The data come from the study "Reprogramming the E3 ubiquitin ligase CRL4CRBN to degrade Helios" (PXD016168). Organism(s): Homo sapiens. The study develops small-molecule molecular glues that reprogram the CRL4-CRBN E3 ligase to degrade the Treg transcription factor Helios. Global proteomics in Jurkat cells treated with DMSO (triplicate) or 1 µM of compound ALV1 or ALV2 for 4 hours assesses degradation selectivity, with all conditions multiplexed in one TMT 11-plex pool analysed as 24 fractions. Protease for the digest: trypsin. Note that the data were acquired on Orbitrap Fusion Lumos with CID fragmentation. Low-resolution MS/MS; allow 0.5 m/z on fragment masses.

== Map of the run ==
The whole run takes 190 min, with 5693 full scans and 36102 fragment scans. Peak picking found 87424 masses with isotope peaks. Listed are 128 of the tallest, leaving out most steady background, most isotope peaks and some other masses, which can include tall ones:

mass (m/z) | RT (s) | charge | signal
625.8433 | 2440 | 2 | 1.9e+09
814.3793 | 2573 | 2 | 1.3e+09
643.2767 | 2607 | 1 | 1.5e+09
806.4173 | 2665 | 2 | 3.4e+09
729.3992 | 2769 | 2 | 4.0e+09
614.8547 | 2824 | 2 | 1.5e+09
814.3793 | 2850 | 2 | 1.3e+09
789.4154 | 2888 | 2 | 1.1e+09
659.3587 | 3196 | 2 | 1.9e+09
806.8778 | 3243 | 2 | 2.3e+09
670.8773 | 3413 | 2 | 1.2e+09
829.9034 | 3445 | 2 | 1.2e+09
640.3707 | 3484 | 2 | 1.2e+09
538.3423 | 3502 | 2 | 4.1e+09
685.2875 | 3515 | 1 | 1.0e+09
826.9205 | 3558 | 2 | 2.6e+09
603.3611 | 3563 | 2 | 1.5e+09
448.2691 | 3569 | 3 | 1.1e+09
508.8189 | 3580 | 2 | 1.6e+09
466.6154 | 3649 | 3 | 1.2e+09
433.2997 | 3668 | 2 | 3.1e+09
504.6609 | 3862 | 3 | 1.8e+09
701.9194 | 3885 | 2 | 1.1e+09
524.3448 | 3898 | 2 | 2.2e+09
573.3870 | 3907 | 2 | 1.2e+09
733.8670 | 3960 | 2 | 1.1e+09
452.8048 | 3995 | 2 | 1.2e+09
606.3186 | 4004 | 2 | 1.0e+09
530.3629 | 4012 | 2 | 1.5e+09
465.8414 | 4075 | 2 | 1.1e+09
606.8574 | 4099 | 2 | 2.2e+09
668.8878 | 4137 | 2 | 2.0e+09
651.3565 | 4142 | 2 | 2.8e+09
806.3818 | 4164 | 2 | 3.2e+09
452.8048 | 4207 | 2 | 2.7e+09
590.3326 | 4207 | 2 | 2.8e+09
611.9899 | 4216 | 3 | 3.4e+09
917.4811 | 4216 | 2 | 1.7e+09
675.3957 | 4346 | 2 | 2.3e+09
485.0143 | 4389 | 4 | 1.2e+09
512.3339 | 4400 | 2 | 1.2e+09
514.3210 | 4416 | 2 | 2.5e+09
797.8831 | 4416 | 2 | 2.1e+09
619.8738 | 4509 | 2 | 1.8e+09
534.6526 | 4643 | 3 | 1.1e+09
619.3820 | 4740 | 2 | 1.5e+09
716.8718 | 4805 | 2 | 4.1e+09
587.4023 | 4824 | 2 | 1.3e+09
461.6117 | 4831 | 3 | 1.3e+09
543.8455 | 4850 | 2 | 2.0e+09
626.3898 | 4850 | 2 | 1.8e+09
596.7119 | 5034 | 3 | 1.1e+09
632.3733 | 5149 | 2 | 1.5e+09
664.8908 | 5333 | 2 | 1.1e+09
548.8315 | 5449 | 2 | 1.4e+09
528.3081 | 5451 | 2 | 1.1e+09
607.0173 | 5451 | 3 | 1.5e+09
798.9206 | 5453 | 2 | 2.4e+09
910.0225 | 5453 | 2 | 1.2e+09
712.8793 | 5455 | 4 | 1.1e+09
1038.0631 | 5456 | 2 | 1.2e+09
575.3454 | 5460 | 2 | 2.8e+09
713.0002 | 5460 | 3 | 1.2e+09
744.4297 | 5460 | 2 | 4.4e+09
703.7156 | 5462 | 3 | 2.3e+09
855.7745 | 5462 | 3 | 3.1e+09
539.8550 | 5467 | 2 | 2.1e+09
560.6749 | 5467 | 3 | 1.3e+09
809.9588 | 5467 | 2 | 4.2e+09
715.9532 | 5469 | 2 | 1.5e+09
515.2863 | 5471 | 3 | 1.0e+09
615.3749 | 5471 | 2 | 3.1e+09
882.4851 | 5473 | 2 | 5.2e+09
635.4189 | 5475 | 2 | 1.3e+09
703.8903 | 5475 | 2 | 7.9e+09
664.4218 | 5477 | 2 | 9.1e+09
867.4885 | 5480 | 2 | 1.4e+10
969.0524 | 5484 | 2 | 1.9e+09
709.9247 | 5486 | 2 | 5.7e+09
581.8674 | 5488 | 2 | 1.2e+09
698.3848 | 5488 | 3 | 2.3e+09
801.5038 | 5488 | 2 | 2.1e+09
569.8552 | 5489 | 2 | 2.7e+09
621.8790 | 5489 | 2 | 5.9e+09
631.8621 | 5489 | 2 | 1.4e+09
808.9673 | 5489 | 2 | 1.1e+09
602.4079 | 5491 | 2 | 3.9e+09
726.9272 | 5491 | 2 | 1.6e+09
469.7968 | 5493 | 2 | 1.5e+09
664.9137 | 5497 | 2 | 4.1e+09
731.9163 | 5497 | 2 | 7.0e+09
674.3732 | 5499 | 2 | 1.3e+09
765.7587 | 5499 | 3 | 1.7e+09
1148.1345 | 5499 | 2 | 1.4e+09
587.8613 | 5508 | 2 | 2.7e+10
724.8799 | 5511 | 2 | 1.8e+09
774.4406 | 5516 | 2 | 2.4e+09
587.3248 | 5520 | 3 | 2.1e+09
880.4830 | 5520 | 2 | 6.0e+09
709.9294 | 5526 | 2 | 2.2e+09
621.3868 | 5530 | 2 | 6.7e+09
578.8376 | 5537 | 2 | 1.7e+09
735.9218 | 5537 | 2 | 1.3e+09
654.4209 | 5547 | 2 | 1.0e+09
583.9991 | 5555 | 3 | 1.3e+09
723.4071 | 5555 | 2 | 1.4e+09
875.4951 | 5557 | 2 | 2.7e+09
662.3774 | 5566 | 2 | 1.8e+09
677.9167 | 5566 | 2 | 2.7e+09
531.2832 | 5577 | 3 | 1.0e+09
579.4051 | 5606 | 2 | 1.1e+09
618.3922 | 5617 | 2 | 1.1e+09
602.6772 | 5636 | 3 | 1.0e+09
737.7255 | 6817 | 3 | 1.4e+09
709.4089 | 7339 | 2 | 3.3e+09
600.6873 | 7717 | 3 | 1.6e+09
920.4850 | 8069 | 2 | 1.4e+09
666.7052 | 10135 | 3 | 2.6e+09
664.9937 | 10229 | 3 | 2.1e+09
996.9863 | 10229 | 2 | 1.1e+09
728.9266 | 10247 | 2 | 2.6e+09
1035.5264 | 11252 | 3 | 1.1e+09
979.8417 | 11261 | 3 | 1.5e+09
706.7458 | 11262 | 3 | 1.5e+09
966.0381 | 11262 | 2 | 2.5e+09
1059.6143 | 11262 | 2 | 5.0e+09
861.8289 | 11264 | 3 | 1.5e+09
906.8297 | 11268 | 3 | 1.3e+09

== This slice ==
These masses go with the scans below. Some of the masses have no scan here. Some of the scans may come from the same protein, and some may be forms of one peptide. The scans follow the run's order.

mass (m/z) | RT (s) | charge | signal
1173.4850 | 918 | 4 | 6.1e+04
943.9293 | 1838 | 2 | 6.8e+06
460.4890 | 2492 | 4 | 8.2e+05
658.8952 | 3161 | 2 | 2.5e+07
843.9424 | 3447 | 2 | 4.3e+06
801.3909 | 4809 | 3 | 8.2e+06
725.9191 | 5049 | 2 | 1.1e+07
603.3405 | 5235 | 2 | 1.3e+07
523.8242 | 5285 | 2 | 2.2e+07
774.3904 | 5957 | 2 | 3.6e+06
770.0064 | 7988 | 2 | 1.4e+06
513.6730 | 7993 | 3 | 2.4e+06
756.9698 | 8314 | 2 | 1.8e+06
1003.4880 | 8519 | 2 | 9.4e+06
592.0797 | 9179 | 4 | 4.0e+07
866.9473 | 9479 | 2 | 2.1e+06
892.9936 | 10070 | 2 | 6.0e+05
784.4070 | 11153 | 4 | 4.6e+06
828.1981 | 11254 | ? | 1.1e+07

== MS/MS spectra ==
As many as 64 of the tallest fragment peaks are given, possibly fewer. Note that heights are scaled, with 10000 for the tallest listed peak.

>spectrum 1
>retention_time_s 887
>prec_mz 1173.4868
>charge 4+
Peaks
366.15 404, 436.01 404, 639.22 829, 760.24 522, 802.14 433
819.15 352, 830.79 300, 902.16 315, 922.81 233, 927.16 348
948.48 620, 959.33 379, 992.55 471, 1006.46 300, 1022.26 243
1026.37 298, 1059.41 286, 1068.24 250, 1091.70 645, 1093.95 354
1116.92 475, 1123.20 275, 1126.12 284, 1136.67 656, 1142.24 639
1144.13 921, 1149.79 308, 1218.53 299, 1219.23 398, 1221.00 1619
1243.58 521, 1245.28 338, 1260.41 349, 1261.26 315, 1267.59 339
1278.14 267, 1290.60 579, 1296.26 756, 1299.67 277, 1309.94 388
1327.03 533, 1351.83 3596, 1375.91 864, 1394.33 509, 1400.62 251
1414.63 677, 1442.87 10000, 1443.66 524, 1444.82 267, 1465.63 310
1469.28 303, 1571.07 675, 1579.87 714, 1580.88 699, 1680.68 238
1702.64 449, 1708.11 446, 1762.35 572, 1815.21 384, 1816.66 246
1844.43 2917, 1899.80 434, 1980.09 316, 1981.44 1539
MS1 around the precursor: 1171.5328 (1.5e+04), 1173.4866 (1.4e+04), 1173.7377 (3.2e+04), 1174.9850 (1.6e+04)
Marked peaks: no ion series assigned
Top candidate: none found

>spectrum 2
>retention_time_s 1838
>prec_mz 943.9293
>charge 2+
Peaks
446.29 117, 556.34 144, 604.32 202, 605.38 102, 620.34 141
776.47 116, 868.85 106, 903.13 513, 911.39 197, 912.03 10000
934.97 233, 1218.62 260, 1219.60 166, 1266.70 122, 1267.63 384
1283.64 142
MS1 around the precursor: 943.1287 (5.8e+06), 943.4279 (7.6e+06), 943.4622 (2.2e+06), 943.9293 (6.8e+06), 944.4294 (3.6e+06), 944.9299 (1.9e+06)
Marked peaks: 620.34 b3, 446.29 y4
Top candidate: [TMT6plex]-M[Oxidation]QDTMEENSESALR via the M+1 peak
Est. probability: 50%
Other contenders: [TMT6plex]-MQDTM[Oxidation]EENSESALR via the M+1 peak (prob. 5%); something unlisted (prob. 45%)
Same sequence; the site is what is uncertain.

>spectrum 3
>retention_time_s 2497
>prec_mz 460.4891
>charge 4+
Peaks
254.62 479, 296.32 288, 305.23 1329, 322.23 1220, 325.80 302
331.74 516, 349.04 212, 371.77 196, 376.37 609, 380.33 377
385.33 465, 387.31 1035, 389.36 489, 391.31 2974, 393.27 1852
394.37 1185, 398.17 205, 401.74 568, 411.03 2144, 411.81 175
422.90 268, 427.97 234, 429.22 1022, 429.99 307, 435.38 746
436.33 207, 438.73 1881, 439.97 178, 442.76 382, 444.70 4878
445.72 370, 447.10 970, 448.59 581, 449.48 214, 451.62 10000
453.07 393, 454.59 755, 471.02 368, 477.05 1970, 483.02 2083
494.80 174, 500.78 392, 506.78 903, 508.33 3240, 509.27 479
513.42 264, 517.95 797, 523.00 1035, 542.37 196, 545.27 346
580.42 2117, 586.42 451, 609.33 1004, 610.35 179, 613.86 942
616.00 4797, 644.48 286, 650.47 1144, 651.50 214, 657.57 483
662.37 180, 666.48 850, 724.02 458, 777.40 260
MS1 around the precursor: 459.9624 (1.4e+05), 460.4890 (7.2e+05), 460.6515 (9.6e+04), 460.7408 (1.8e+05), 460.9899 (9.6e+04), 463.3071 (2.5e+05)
Marked peaks: 444.70 b11³⁺, 616.00 b10²⁺, 508.33 y4, 411.03 b10³⁺, 580.42 b9²⁺, 483.02 b12³⁺, 393.27 y3, 305.23 y2-NH3 or y5²⁺, 322.23 y2, 650.47 b4, 387.31 b9³⁺, 523.00 b8²⁺, 609.33 y5, 506.78 b13³⁺, 666.48 b11²⁺, 509.27 y4 isotope, 724.02 b12²⁺, 513.42 b3, 651.50 b4 isotope, 610.35 y5 isotope
Top candidate: [TMT6plex]-LIGHHGAEDATDAFR
Est. probability: 99%
Other contenders: none in contention

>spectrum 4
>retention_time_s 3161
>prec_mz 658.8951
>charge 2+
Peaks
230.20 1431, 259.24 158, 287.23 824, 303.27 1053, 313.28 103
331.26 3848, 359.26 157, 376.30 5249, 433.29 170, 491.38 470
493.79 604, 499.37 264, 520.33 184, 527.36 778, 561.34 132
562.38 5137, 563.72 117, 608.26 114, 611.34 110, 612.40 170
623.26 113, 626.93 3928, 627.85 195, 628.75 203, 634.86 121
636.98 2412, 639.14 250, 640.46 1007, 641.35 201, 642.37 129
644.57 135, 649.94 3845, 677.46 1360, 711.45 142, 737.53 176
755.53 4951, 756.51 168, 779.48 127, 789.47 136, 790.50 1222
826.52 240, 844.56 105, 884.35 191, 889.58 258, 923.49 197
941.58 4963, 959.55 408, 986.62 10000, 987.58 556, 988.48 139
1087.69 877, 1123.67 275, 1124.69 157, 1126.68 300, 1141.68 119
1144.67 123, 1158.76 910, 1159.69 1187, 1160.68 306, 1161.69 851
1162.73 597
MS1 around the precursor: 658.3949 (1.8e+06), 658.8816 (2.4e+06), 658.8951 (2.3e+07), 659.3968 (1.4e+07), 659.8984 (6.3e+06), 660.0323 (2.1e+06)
Marked peaks: 986.62 y7, 376.30 y1, 562.38 y3, 941.58 b7, 755.53 b5, 331.26 b1, 649.94 p-H2O²⁺, 677.46 y4, 790.50 y5, 303.27 a1, 640.46 b4, 527.36 b3, 493.79 y7²⁺, 987.58 y7 isotope, 491.38 y2, 499.37 a3, 889.58 y6, 826.52 b6, 641.35 b4 isotope, 756.51 b5 isotope
Top candidate: [TMT6plex]-TPVIDADK[TMT6plex]
Est. probability: 99%
Other contenders: none in contention

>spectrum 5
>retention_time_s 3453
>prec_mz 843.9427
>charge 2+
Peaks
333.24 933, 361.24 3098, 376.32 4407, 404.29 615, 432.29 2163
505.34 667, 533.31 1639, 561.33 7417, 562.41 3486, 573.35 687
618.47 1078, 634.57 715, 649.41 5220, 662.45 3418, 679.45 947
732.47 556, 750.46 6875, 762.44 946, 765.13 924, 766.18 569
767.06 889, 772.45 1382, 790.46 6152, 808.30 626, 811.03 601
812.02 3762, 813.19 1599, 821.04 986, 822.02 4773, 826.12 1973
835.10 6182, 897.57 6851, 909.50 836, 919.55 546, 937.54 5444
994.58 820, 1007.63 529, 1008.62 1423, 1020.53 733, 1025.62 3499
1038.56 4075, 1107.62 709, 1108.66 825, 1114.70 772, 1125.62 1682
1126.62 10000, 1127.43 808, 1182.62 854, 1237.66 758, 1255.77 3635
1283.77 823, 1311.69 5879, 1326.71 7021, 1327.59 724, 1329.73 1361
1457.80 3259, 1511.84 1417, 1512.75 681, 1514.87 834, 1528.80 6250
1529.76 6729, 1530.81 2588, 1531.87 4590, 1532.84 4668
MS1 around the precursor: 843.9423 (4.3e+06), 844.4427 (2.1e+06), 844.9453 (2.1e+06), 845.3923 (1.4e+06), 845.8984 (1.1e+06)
Marked peaks: 1126.62 y8, 561.33 b3, 1326.71 y10, 750.46 y5, 897.57 y6, 835.10 p-H2O²⁺, 790.46 b5, 1311.69 b10, 937.54 b6, 649.41 y4, 376.32 y1, 1038.56 b7, 1255.77 y9, 1025.62 y7, 562.41 y3, 662.45 b4, 361.24 b1, 432.29 b2, 1125.62 b8, 533.31 a3, 1008.62 y7-NH3, 772.45 b5-H2O, 762.44 a5, 333.24 a1, 1182.62 b9, 909.50 a6, 1108.66 y8-H2O or b8-NH3, 1127.43 y8 isotope, 1237.66 y9-H2O, 1020.53 b7-H2O, 1327.59 y10 isotope, 634.57 a4, 1107.62 b8-H2O, 505.34 y2, 404.29 a2, 732.47 y5-H2O, 919.55 b6-H2O, 1007.63 y7-H2O
Top candidate: [TMT6plex]-MAETQFTSGEK[TMT6plex]
Est. probability: 99%
Other contenders: none in contention

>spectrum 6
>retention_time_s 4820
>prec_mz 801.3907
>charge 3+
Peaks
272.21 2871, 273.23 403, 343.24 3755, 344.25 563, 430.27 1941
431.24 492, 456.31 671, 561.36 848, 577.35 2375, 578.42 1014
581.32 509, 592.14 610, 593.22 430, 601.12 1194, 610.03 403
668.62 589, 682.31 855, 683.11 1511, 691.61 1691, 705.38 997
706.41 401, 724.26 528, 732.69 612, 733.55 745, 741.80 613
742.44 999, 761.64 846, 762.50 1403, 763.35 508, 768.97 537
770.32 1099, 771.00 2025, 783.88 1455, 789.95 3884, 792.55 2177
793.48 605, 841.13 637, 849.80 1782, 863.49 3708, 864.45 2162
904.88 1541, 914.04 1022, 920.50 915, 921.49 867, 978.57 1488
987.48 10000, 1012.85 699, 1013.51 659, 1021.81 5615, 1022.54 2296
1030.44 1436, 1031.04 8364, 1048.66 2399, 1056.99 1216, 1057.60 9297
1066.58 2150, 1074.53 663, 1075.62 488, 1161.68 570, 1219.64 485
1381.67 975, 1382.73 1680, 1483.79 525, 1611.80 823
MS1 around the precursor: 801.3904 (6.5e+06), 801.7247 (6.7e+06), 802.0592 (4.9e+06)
Marked peaks: 1021.81 b17-H2O²⁺, 343.24 y3, 863.49 b6, 272.21 y2, 577.35 y5, 792.55 y7, 864.45 b6 isotope, 430.27 y4, 849.80 b14²⁺, 691.61 b11²⁺, 1030.44 b17²⁺, 762.50 b5, 1056.99 b18-H2O²⁺, 601.12 b10-H2O²⁺, 770.32 y14²⁺, 578.42 y5 isotope, 705.38 y6, 1381.67 b11, 920.50 y8, 682.31 b11-H2O²⁺, 561.36 b3, 761.64 y14-H2O²⁺, 1074.53 b8, 741.80 b12²⁺, 793.48 y7 isotope, 1161.68 b9, 581.32 b9²⁺, 763.35 b5 isotope, 431.24 y4 isotope, 1075.62 b8 isotope, 610.03 b10²⁺, 706.41 y6 isotope
Top candidate: [TMT6plex]-PSFSNTPNSGYTQSQFSAPR
Est. probability: 99%
Other contenders: none in contention

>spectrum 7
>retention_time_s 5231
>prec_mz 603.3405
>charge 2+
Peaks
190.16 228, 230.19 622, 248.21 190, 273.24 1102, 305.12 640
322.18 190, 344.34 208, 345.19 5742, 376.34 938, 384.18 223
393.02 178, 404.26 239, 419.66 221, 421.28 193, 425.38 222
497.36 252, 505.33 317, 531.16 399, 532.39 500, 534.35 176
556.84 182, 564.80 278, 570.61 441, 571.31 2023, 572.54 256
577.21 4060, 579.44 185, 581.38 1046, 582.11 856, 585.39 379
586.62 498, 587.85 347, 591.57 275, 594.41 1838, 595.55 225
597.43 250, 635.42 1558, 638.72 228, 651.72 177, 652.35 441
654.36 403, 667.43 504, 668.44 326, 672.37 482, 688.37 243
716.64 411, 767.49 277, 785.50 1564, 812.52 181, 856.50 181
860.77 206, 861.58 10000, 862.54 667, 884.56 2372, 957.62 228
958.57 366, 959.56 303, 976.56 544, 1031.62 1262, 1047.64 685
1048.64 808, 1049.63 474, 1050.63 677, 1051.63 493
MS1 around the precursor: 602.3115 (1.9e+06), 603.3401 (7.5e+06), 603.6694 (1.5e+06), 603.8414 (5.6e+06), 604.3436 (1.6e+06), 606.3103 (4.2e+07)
Marked peaks: 861.58 y7, 345.19 b1, 884.56 b6, 571.31 b3, 594.41 p-H2O²⁺, 785.50 b5, 635.42 y5, 1031.62 b7, 862.54 y7 isotope, 305.12 y2-NH3, 672.37 b4, 654.36 b4-H2O, 767.49 b5-H2O, 404.26 y3-NH3, 421.28 y3, 322.18 y2
Top candidate: [TMT6plex]-DPETLVFR
Est. probability: 99%
Other contenders: none in contention

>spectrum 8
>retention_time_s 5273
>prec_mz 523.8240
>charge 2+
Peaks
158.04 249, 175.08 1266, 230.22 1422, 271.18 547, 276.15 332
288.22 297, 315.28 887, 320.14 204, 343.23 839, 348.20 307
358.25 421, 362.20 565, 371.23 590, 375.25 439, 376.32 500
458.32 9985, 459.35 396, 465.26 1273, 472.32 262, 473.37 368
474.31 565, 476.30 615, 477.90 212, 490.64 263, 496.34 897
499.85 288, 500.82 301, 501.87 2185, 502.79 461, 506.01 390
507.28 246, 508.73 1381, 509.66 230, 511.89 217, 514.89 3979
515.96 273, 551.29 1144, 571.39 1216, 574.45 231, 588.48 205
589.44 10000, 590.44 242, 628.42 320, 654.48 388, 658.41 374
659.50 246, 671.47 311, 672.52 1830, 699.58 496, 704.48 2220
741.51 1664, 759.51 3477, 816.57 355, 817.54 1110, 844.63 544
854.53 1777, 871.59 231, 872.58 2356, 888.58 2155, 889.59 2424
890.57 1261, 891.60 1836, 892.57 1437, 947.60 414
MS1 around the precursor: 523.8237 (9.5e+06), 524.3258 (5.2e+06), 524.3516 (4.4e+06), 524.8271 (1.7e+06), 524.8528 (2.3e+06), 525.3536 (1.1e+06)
Marked peaks: 589.44 y5, 458.32 b2, 514.89 p-H2O²⁺, 759.51 b5, 872.58 b6, 704.48 y6, 672.52 b4, 854.53 b6-H2O, 741.51 b5-H2O, 175.08 y1, 571.39 b3, 315.28 a1, 343.23 b1, 476.30 y4, 271.18 y2-NH3, 375.25 y3, 358.25 y3-NH3, 654.48 b4-H2O, 288.22 y2, 590.44 y5 isotope
Top candidate: [TMT6plex]-IDLTSLR
Est. probability: 55%
Other contenders: [TMT6plex]-LDITSIR (prob. 40%)
These differ only by I and L, which have the same mass.

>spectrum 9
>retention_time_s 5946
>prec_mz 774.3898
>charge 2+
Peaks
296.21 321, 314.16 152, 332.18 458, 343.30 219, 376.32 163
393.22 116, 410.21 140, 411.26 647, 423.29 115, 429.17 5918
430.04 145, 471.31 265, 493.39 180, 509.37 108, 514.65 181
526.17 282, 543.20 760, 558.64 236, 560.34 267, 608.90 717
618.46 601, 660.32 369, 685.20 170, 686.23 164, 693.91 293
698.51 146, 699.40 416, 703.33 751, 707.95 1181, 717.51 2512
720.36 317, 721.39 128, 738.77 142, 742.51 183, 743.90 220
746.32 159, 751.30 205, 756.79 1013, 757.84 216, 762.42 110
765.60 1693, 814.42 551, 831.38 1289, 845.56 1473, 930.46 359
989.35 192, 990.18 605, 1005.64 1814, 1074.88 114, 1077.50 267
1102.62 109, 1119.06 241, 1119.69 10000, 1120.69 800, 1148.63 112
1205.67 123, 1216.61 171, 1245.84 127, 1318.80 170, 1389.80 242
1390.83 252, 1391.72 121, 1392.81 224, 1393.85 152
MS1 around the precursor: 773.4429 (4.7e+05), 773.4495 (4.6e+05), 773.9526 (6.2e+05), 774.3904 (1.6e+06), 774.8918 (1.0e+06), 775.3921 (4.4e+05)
Marked peaks: 1119.69 b8, 429.17 y4, 717.51 b4, 1005.64 b7, 765.60 p-H2O²⁺, 845.56 b6, 831.38 y8, 1120.69 b8 isotope, 543.20 y5, 703.33 y6, 411.26 y4-H2O, 618.46 b3, 814.42 y8-NH3, 332.18 y3, 699.40 b4-H2O, 930.46 y9, 526.17 y5-NH3, 1077.50 y10, 471.31 b2, 343.30 b1, 430.04 y4 isotope
Top candidate: [TMT6plex]-IQFVGAC[Carbamidomethyl]NPPTD
Est. probability: 99%
Other contenders: none in contention

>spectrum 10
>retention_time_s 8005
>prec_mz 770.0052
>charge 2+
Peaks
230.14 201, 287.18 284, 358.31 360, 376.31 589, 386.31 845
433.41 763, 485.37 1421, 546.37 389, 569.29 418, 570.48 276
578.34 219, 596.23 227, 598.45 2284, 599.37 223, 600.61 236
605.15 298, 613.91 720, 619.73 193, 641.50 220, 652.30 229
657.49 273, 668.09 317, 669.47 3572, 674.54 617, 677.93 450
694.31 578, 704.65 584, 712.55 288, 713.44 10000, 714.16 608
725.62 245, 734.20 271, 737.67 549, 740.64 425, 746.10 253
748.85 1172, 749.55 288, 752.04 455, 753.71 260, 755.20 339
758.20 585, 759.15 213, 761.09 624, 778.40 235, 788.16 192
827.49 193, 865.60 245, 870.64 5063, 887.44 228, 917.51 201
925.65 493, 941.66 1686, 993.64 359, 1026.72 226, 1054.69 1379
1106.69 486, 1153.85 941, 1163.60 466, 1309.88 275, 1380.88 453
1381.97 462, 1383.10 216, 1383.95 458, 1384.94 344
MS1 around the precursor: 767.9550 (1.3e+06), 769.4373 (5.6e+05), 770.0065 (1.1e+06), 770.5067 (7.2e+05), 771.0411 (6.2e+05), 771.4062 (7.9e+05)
Marked peaks: 870.64 y6, 669.47 b5, 598.45 b4, 941.66 y7, 485.37 b3, 1054.69 y8, 1153.85 y9, 386.31 b2, 433.41 y2, 761.09 p-H2O²⁺, 674.54 y4, 376.31 y1, 1106.69 b9, 546.37 y3, 993.64 b8, 287.18 b1, 657.49 y4-NH3, 865.60 b7, 599.37 b4 isotope, 641.50 a5
Top candidate: [TMT6plex]-GVVLAPVQLGK[TMT6plex]
Est. probability: 99%
Other contenders: none in contention

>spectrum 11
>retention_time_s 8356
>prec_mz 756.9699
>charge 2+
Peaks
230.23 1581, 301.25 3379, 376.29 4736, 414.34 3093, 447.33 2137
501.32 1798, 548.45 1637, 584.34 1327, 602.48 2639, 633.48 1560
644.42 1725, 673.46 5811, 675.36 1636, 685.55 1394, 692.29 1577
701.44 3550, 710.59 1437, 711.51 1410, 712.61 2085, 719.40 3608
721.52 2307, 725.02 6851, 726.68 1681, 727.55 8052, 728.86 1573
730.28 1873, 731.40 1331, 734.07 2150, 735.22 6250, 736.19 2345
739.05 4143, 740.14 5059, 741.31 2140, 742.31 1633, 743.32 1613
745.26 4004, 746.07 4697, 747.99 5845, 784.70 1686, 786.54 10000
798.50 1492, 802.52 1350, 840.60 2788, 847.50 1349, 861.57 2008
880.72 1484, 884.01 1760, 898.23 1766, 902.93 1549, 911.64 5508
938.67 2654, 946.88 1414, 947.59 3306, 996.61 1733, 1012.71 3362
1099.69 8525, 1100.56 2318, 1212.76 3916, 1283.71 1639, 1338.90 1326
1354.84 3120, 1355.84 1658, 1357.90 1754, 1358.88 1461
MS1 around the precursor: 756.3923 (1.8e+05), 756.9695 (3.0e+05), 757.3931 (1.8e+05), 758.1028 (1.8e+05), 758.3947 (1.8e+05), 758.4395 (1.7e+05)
Marked peaks: 786.54 b6, 1099.69 y10, 727.55 y6, 747.99 p-H2O²⁺, 673.46 b5, 911.64 y8, 1212.76 y11, 301.25 b1, 1012.71 y9, 414.34 b2, 840.60 y7, 602.48 b4, 1100.56 y10 isotope, 501.32 b3, 996.61 b8, 584.34 b4-H2O, 1338.90 b11
Top candidate: [TMT6plex]-AISTALPLTQLR
Est. probability: 99%
Other contenders: none in contention

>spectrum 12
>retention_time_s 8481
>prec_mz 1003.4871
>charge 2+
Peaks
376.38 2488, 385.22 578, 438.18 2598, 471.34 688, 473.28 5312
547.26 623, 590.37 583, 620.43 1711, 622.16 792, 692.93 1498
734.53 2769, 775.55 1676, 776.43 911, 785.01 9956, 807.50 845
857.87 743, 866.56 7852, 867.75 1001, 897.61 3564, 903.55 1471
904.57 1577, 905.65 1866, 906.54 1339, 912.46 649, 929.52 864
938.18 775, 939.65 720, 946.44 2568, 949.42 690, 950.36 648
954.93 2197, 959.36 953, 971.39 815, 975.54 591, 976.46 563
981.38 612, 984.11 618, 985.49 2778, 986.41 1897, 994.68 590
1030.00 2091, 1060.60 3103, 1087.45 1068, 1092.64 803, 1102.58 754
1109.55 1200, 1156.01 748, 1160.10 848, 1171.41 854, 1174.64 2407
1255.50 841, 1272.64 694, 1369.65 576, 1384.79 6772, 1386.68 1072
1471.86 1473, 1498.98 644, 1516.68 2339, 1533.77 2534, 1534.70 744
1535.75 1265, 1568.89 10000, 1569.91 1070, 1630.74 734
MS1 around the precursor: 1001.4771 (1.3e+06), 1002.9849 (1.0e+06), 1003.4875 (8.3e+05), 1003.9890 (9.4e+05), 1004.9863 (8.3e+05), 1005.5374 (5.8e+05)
Marked peaks: 473.28 y2, 1060.60 y7, 946.44 b6, 1533.77 b11, 376.38 y1, 1174.64 b8, 1534.70 b11 isotope, 1630.74 b12, 994.68 p-H2O²⁺
Top candidate: [TMT6plex]-TMEPEEEVEDDPK[TMT6plex]
Est. probability: 90%
Other contenders: none in contention

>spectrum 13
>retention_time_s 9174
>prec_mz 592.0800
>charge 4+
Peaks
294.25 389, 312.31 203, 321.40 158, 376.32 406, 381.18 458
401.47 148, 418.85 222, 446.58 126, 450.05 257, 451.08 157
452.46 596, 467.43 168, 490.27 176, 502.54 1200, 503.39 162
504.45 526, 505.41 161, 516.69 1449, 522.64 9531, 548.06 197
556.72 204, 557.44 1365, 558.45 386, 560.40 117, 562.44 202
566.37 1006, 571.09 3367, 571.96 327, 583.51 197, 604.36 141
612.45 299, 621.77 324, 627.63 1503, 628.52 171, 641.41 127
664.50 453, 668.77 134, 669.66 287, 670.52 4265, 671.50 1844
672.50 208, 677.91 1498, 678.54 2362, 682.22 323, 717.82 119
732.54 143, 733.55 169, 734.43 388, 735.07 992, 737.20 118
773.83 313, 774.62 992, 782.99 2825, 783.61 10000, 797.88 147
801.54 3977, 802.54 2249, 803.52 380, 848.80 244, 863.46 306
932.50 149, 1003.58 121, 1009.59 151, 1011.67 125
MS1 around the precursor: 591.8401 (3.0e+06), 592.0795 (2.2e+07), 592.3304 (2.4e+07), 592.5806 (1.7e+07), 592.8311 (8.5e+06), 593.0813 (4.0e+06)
Marked peaks: 522.64 y11³⁺, 670.52 b4, 801.54 b5, 571.09 y7²⁺, 782.99 y11²⁺, 802.54 b5 isotope, 671.50 b4 isotope, 627.63 y8²⁺, 677.91 y9²⁺, 516.69 y11-H2O³⁺ or y11-NH3³⁺, 557.44 b3, 502.54 y6²⁺, 566.37 y12³⁺, 504.45 y2, 376.32 y1, 734.43 y10²⁺, 558.45 b3 isotope, 682.22 b10²⁺, 848.80 y12²⁺, 505.41 y2 isotope
Top candidate: [TMT6plex]-VLDIMPLTLHAC[Carbamidomethyl]MHQK[TMT6plex]
Est. probability: 99%
Other contenders: none in contention

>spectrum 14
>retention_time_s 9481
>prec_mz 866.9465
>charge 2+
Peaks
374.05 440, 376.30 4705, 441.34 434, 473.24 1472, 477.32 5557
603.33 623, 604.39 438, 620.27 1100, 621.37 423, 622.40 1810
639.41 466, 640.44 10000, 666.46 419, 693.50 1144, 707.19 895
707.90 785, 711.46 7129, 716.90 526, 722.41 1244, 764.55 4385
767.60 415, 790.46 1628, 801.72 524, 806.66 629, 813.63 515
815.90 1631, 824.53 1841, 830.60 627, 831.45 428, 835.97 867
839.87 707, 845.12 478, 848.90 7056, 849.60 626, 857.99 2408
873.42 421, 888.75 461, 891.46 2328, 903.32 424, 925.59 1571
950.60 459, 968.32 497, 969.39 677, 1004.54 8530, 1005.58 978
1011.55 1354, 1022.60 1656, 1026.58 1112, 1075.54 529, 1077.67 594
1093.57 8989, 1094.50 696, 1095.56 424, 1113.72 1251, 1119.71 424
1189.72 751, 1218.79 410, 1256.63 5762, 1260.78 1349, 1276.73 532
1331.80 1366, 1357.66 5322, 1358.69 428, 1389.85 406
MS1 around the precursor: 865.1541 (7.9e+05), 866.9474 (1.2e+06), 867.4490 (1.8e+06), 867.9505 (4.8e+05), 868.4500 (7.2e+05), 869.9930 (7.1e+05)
Marked peaks: 640.44 y3, 1093.57 b10, 1004.54 b9-H2O, 711.46 y4, 1256.63 b11, 477.32 y2, 1357.66 b12, 376.30 y1, 857.99 p-H2O²⁺, 891.46 b8-H2O, 824.53 y5, 622.40 y3-H2O, 1022.60 b9, 790.46 b7-H2O, 925.59 y6, 473.24 b4, 1260.78 y9, 1113.72 y8, 693.50 y4-H2O, 1026.58 y7, 620.27 b5, 1005.58 b9-H2O isotope, 707.19 b6, 1094.50 b10 isotope, 1075.54 b10-H2O, 374.05 b3, 1358.69 b12 isotope, 621.37 b5 isotope
Top candidate: [Acetyl]-SDEVFSTTLAYTK[TMT6plex]
Est. probability: 99%
Other contenders: none in contention

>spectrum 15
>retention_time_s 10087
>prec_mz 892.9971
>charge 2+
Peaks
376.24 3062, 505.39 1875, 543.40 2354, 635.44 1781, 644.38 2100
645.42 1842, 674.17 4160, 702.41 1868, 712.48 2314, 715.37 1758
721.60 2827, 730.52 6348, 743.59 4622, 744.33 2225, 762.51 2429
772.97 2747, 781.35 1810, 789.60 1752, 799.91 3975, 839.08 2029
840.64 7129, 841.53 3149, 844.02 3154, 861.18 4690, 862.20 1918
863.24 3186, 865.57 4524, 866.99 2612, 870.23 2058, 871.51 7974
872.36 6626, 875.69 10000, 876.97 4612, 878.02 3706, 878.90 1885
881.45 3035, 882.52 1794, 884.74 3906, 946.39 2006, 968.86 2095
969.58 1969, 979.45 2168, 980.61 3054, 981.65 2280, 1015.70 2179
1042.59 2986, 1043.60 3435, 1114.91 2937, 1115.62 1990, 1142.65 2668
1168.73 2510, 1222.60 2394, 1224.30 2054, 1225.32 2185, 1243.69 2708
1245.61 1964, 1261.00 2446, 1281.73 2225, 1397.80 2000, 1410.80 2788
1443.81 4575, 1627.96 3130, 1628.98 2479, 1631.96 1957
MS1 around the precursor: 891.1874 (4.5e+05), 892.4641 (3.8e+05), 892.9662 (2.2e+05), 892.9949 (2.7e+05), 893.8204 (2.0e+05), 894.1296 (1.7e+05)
Marked peaks: 743.59 b5, 376.24 y1, 1042.59 y6, 543.40 b3, 644.38 b4, 505.39 y2, 781.35 y4
Top candidate: [TMT6plex]-LAETVFNFQ[Deamidated]EK[TMT6plex]
Est. probability: 60%
Other contenders: [TMT6plex]-MAAAPVAAGSGAGRGRR (prob. 10%); [TMT6plex]-LAETVFN[Deamidated]FQEK[TMT6plex] (prob. 5%); something unlisted (prob. 25%)

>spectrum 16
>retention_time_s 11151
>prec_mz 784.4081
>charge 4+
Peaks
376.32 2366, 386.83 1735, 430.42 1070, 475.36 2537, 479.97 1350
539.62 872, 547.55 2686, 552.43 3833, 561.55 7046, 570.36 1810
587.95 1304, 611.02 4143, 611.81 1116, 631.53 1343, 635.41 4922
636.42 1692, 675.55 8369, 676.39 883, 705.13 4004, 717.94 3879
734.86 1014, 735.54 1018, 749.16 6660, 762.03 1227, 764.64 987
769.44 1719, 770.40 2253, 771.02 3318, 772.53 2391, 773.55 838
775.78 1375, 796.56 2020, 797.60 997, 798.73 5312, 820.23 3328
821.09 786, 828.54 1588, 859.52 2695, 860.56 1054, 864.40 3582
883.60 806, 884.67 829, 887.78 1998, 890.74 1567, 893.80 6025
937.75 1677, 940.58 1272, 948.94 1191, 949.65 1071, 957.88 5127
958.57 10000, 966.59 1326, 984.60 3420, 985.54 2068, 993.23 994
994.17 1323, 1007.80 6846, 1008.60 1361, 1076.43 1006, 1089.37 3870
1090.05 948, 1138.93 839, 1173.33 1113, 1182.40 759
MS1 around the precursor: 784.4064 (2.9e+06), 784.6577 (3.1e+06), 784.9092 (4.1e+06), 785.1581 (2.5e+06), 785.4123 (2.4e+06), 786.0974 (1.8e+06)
Marked peaks: 958.57 y6, 675.55 b10²⁺, 561.55 b8²⁺, 1007.80 y15²⁺, 749.16 b11²⁺, 893.80 y13²⁺ or y21³⁺, 798.73 b12²⁺, 957.88 y14²⁺, 635.41 y3, 611.02 b9²⁺, 705.13 y10²⁺, 717.94 y16³⁺, 1089.37 b17²⁺, 552.43 b3-H2O, 864.40 b13²⁺, 984.60 b7, 820.23 y12²⁺, 859.52 y5, 475.36 y2, 772.53 y4, 376.32 y1, 770.40 y11²⁺, 985.54 b7 isotope, 796.56 b5, 570.36 b3, 386.83 y4²⁺, 636.42 y3 isotope, 937.75 b14²⁺, 479.97 y6²⁺, 631.53 y9²⁺, 966.59 b7-H2O, 587.95 y8²⁺, 940.58 y6-H2O, 430.42 y5²⁺, 860.56 y5 isotope, 797.60 b5 isotope, 1138.93 b18²⁺, 773.55 y4 isotope, 883.60 b6, 1182.40 b19²⁺
Top candidate: [TMT6plex]-LNLPESTHVEFVMFSTDVSHC[Carbamidomethyl]VK[TMT6plex]
Est. probability: 99%
Other contenders: none in contention

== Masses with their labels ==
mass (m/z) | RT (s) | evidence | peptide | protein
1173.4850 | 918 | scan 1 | unassigned | -
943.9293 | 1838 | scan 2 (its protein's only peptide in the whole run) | [TMT6plex]-M[Oxidation]QDTMEENSESALR via the M+1 peak (uncertain) | PTPN2, if the peptide is right (rests on one peptide)
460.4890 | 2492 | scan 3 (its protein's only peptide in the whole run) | [TMT6plex]-LIGHHGAEDATDAFR | FADS3 (rests on one peptide)
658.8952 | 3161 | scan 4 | [TMT6plex]-TPVIDADK[TMT6plex] | DYNC1H1
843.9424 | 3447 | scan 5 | [TMT6plex]-MAETQFTSGEK[TMT6plex] | CAPRIN1
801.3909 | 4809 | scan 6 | [TMT6plex]-PSFSNTPNSGYTQSQFSAPR | CAPRIN1
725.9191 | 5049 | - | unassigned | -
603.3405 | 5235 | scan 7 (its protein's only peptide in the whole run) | [TMT6plex]-DPETLVFR | TAF1C (rests on one peptide)
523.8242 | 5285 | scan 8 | [TMT6plex]-IDLTSLR (I or L uncertain) | SLFN5 (or a close relative)
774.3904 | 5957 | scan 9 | [TMT6plex]-IQFVGAC[Carbamidomethyl]NPPTD | DYNC1H1
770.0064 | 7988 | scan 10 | [TMT6plex]-GVVLAPVQLGK[TMT6plex] | DYNC1H1
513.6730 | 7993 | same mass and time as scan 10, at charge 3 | [TMT6plex]-GVVLAPVQLGK[TMT6plex] | DYNC1H1
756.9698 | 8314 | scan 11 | [TMT6plex]-AISTALPLTQLR | DYNC1H1
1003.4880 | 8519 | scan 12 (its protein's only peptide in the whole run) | [TMT6plex]-TMEPEEEVEDDPK[TMT6plex] | TBX3 (rests on one peptide)
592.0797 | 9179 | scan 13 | [TMT6plex]-VLDIMPLTLHAC[Carbamidomethyl]MHQK[TMT6plex] | DDX24
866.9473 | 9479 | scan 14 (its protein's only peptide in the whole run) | [Acetyl]-SDEVFSTTLAYTK[TMT6plex] | MAP9 (rests on one peptide)
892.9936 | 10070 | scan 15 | [TMT6plex]-LAETVFNFQ[Deamidated]EK[TMT6plex] (uncertain) | DYNC1H1, if the peptide is right
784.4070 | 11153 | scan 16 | [TMT6plex]-LNLPESTHVEFVMFSTDVSHC[Carbamidomethyl]VK[TMT6plex] | SLFN5
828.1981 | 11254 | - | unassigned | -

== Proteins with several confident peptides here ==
- Scans 4, 9, 10 and 11: 4 peptides of Cytoplasmic dynein 1 heavy chain 1 (DYNC1H1, Q14204). These scans cover residues 122-129, 2647-2657, 2706-2717 and 4580-4591 of its 4646 residues. Scan 15 may belong here too.
- Scans 5 and 6: 2 peptides of Caprin-1 (CAPRIN1, Q14444). These scans cover residues 300-310 and 641-660 of its 709 residues.
- Scans 8 and 16: 2 peptides of Schlafen family member 5 (SLFN5, Q08AF3). These scans cover residues 187-209 and 246-252 of its 891 residues. 1 of the peptides could also come from a close relative.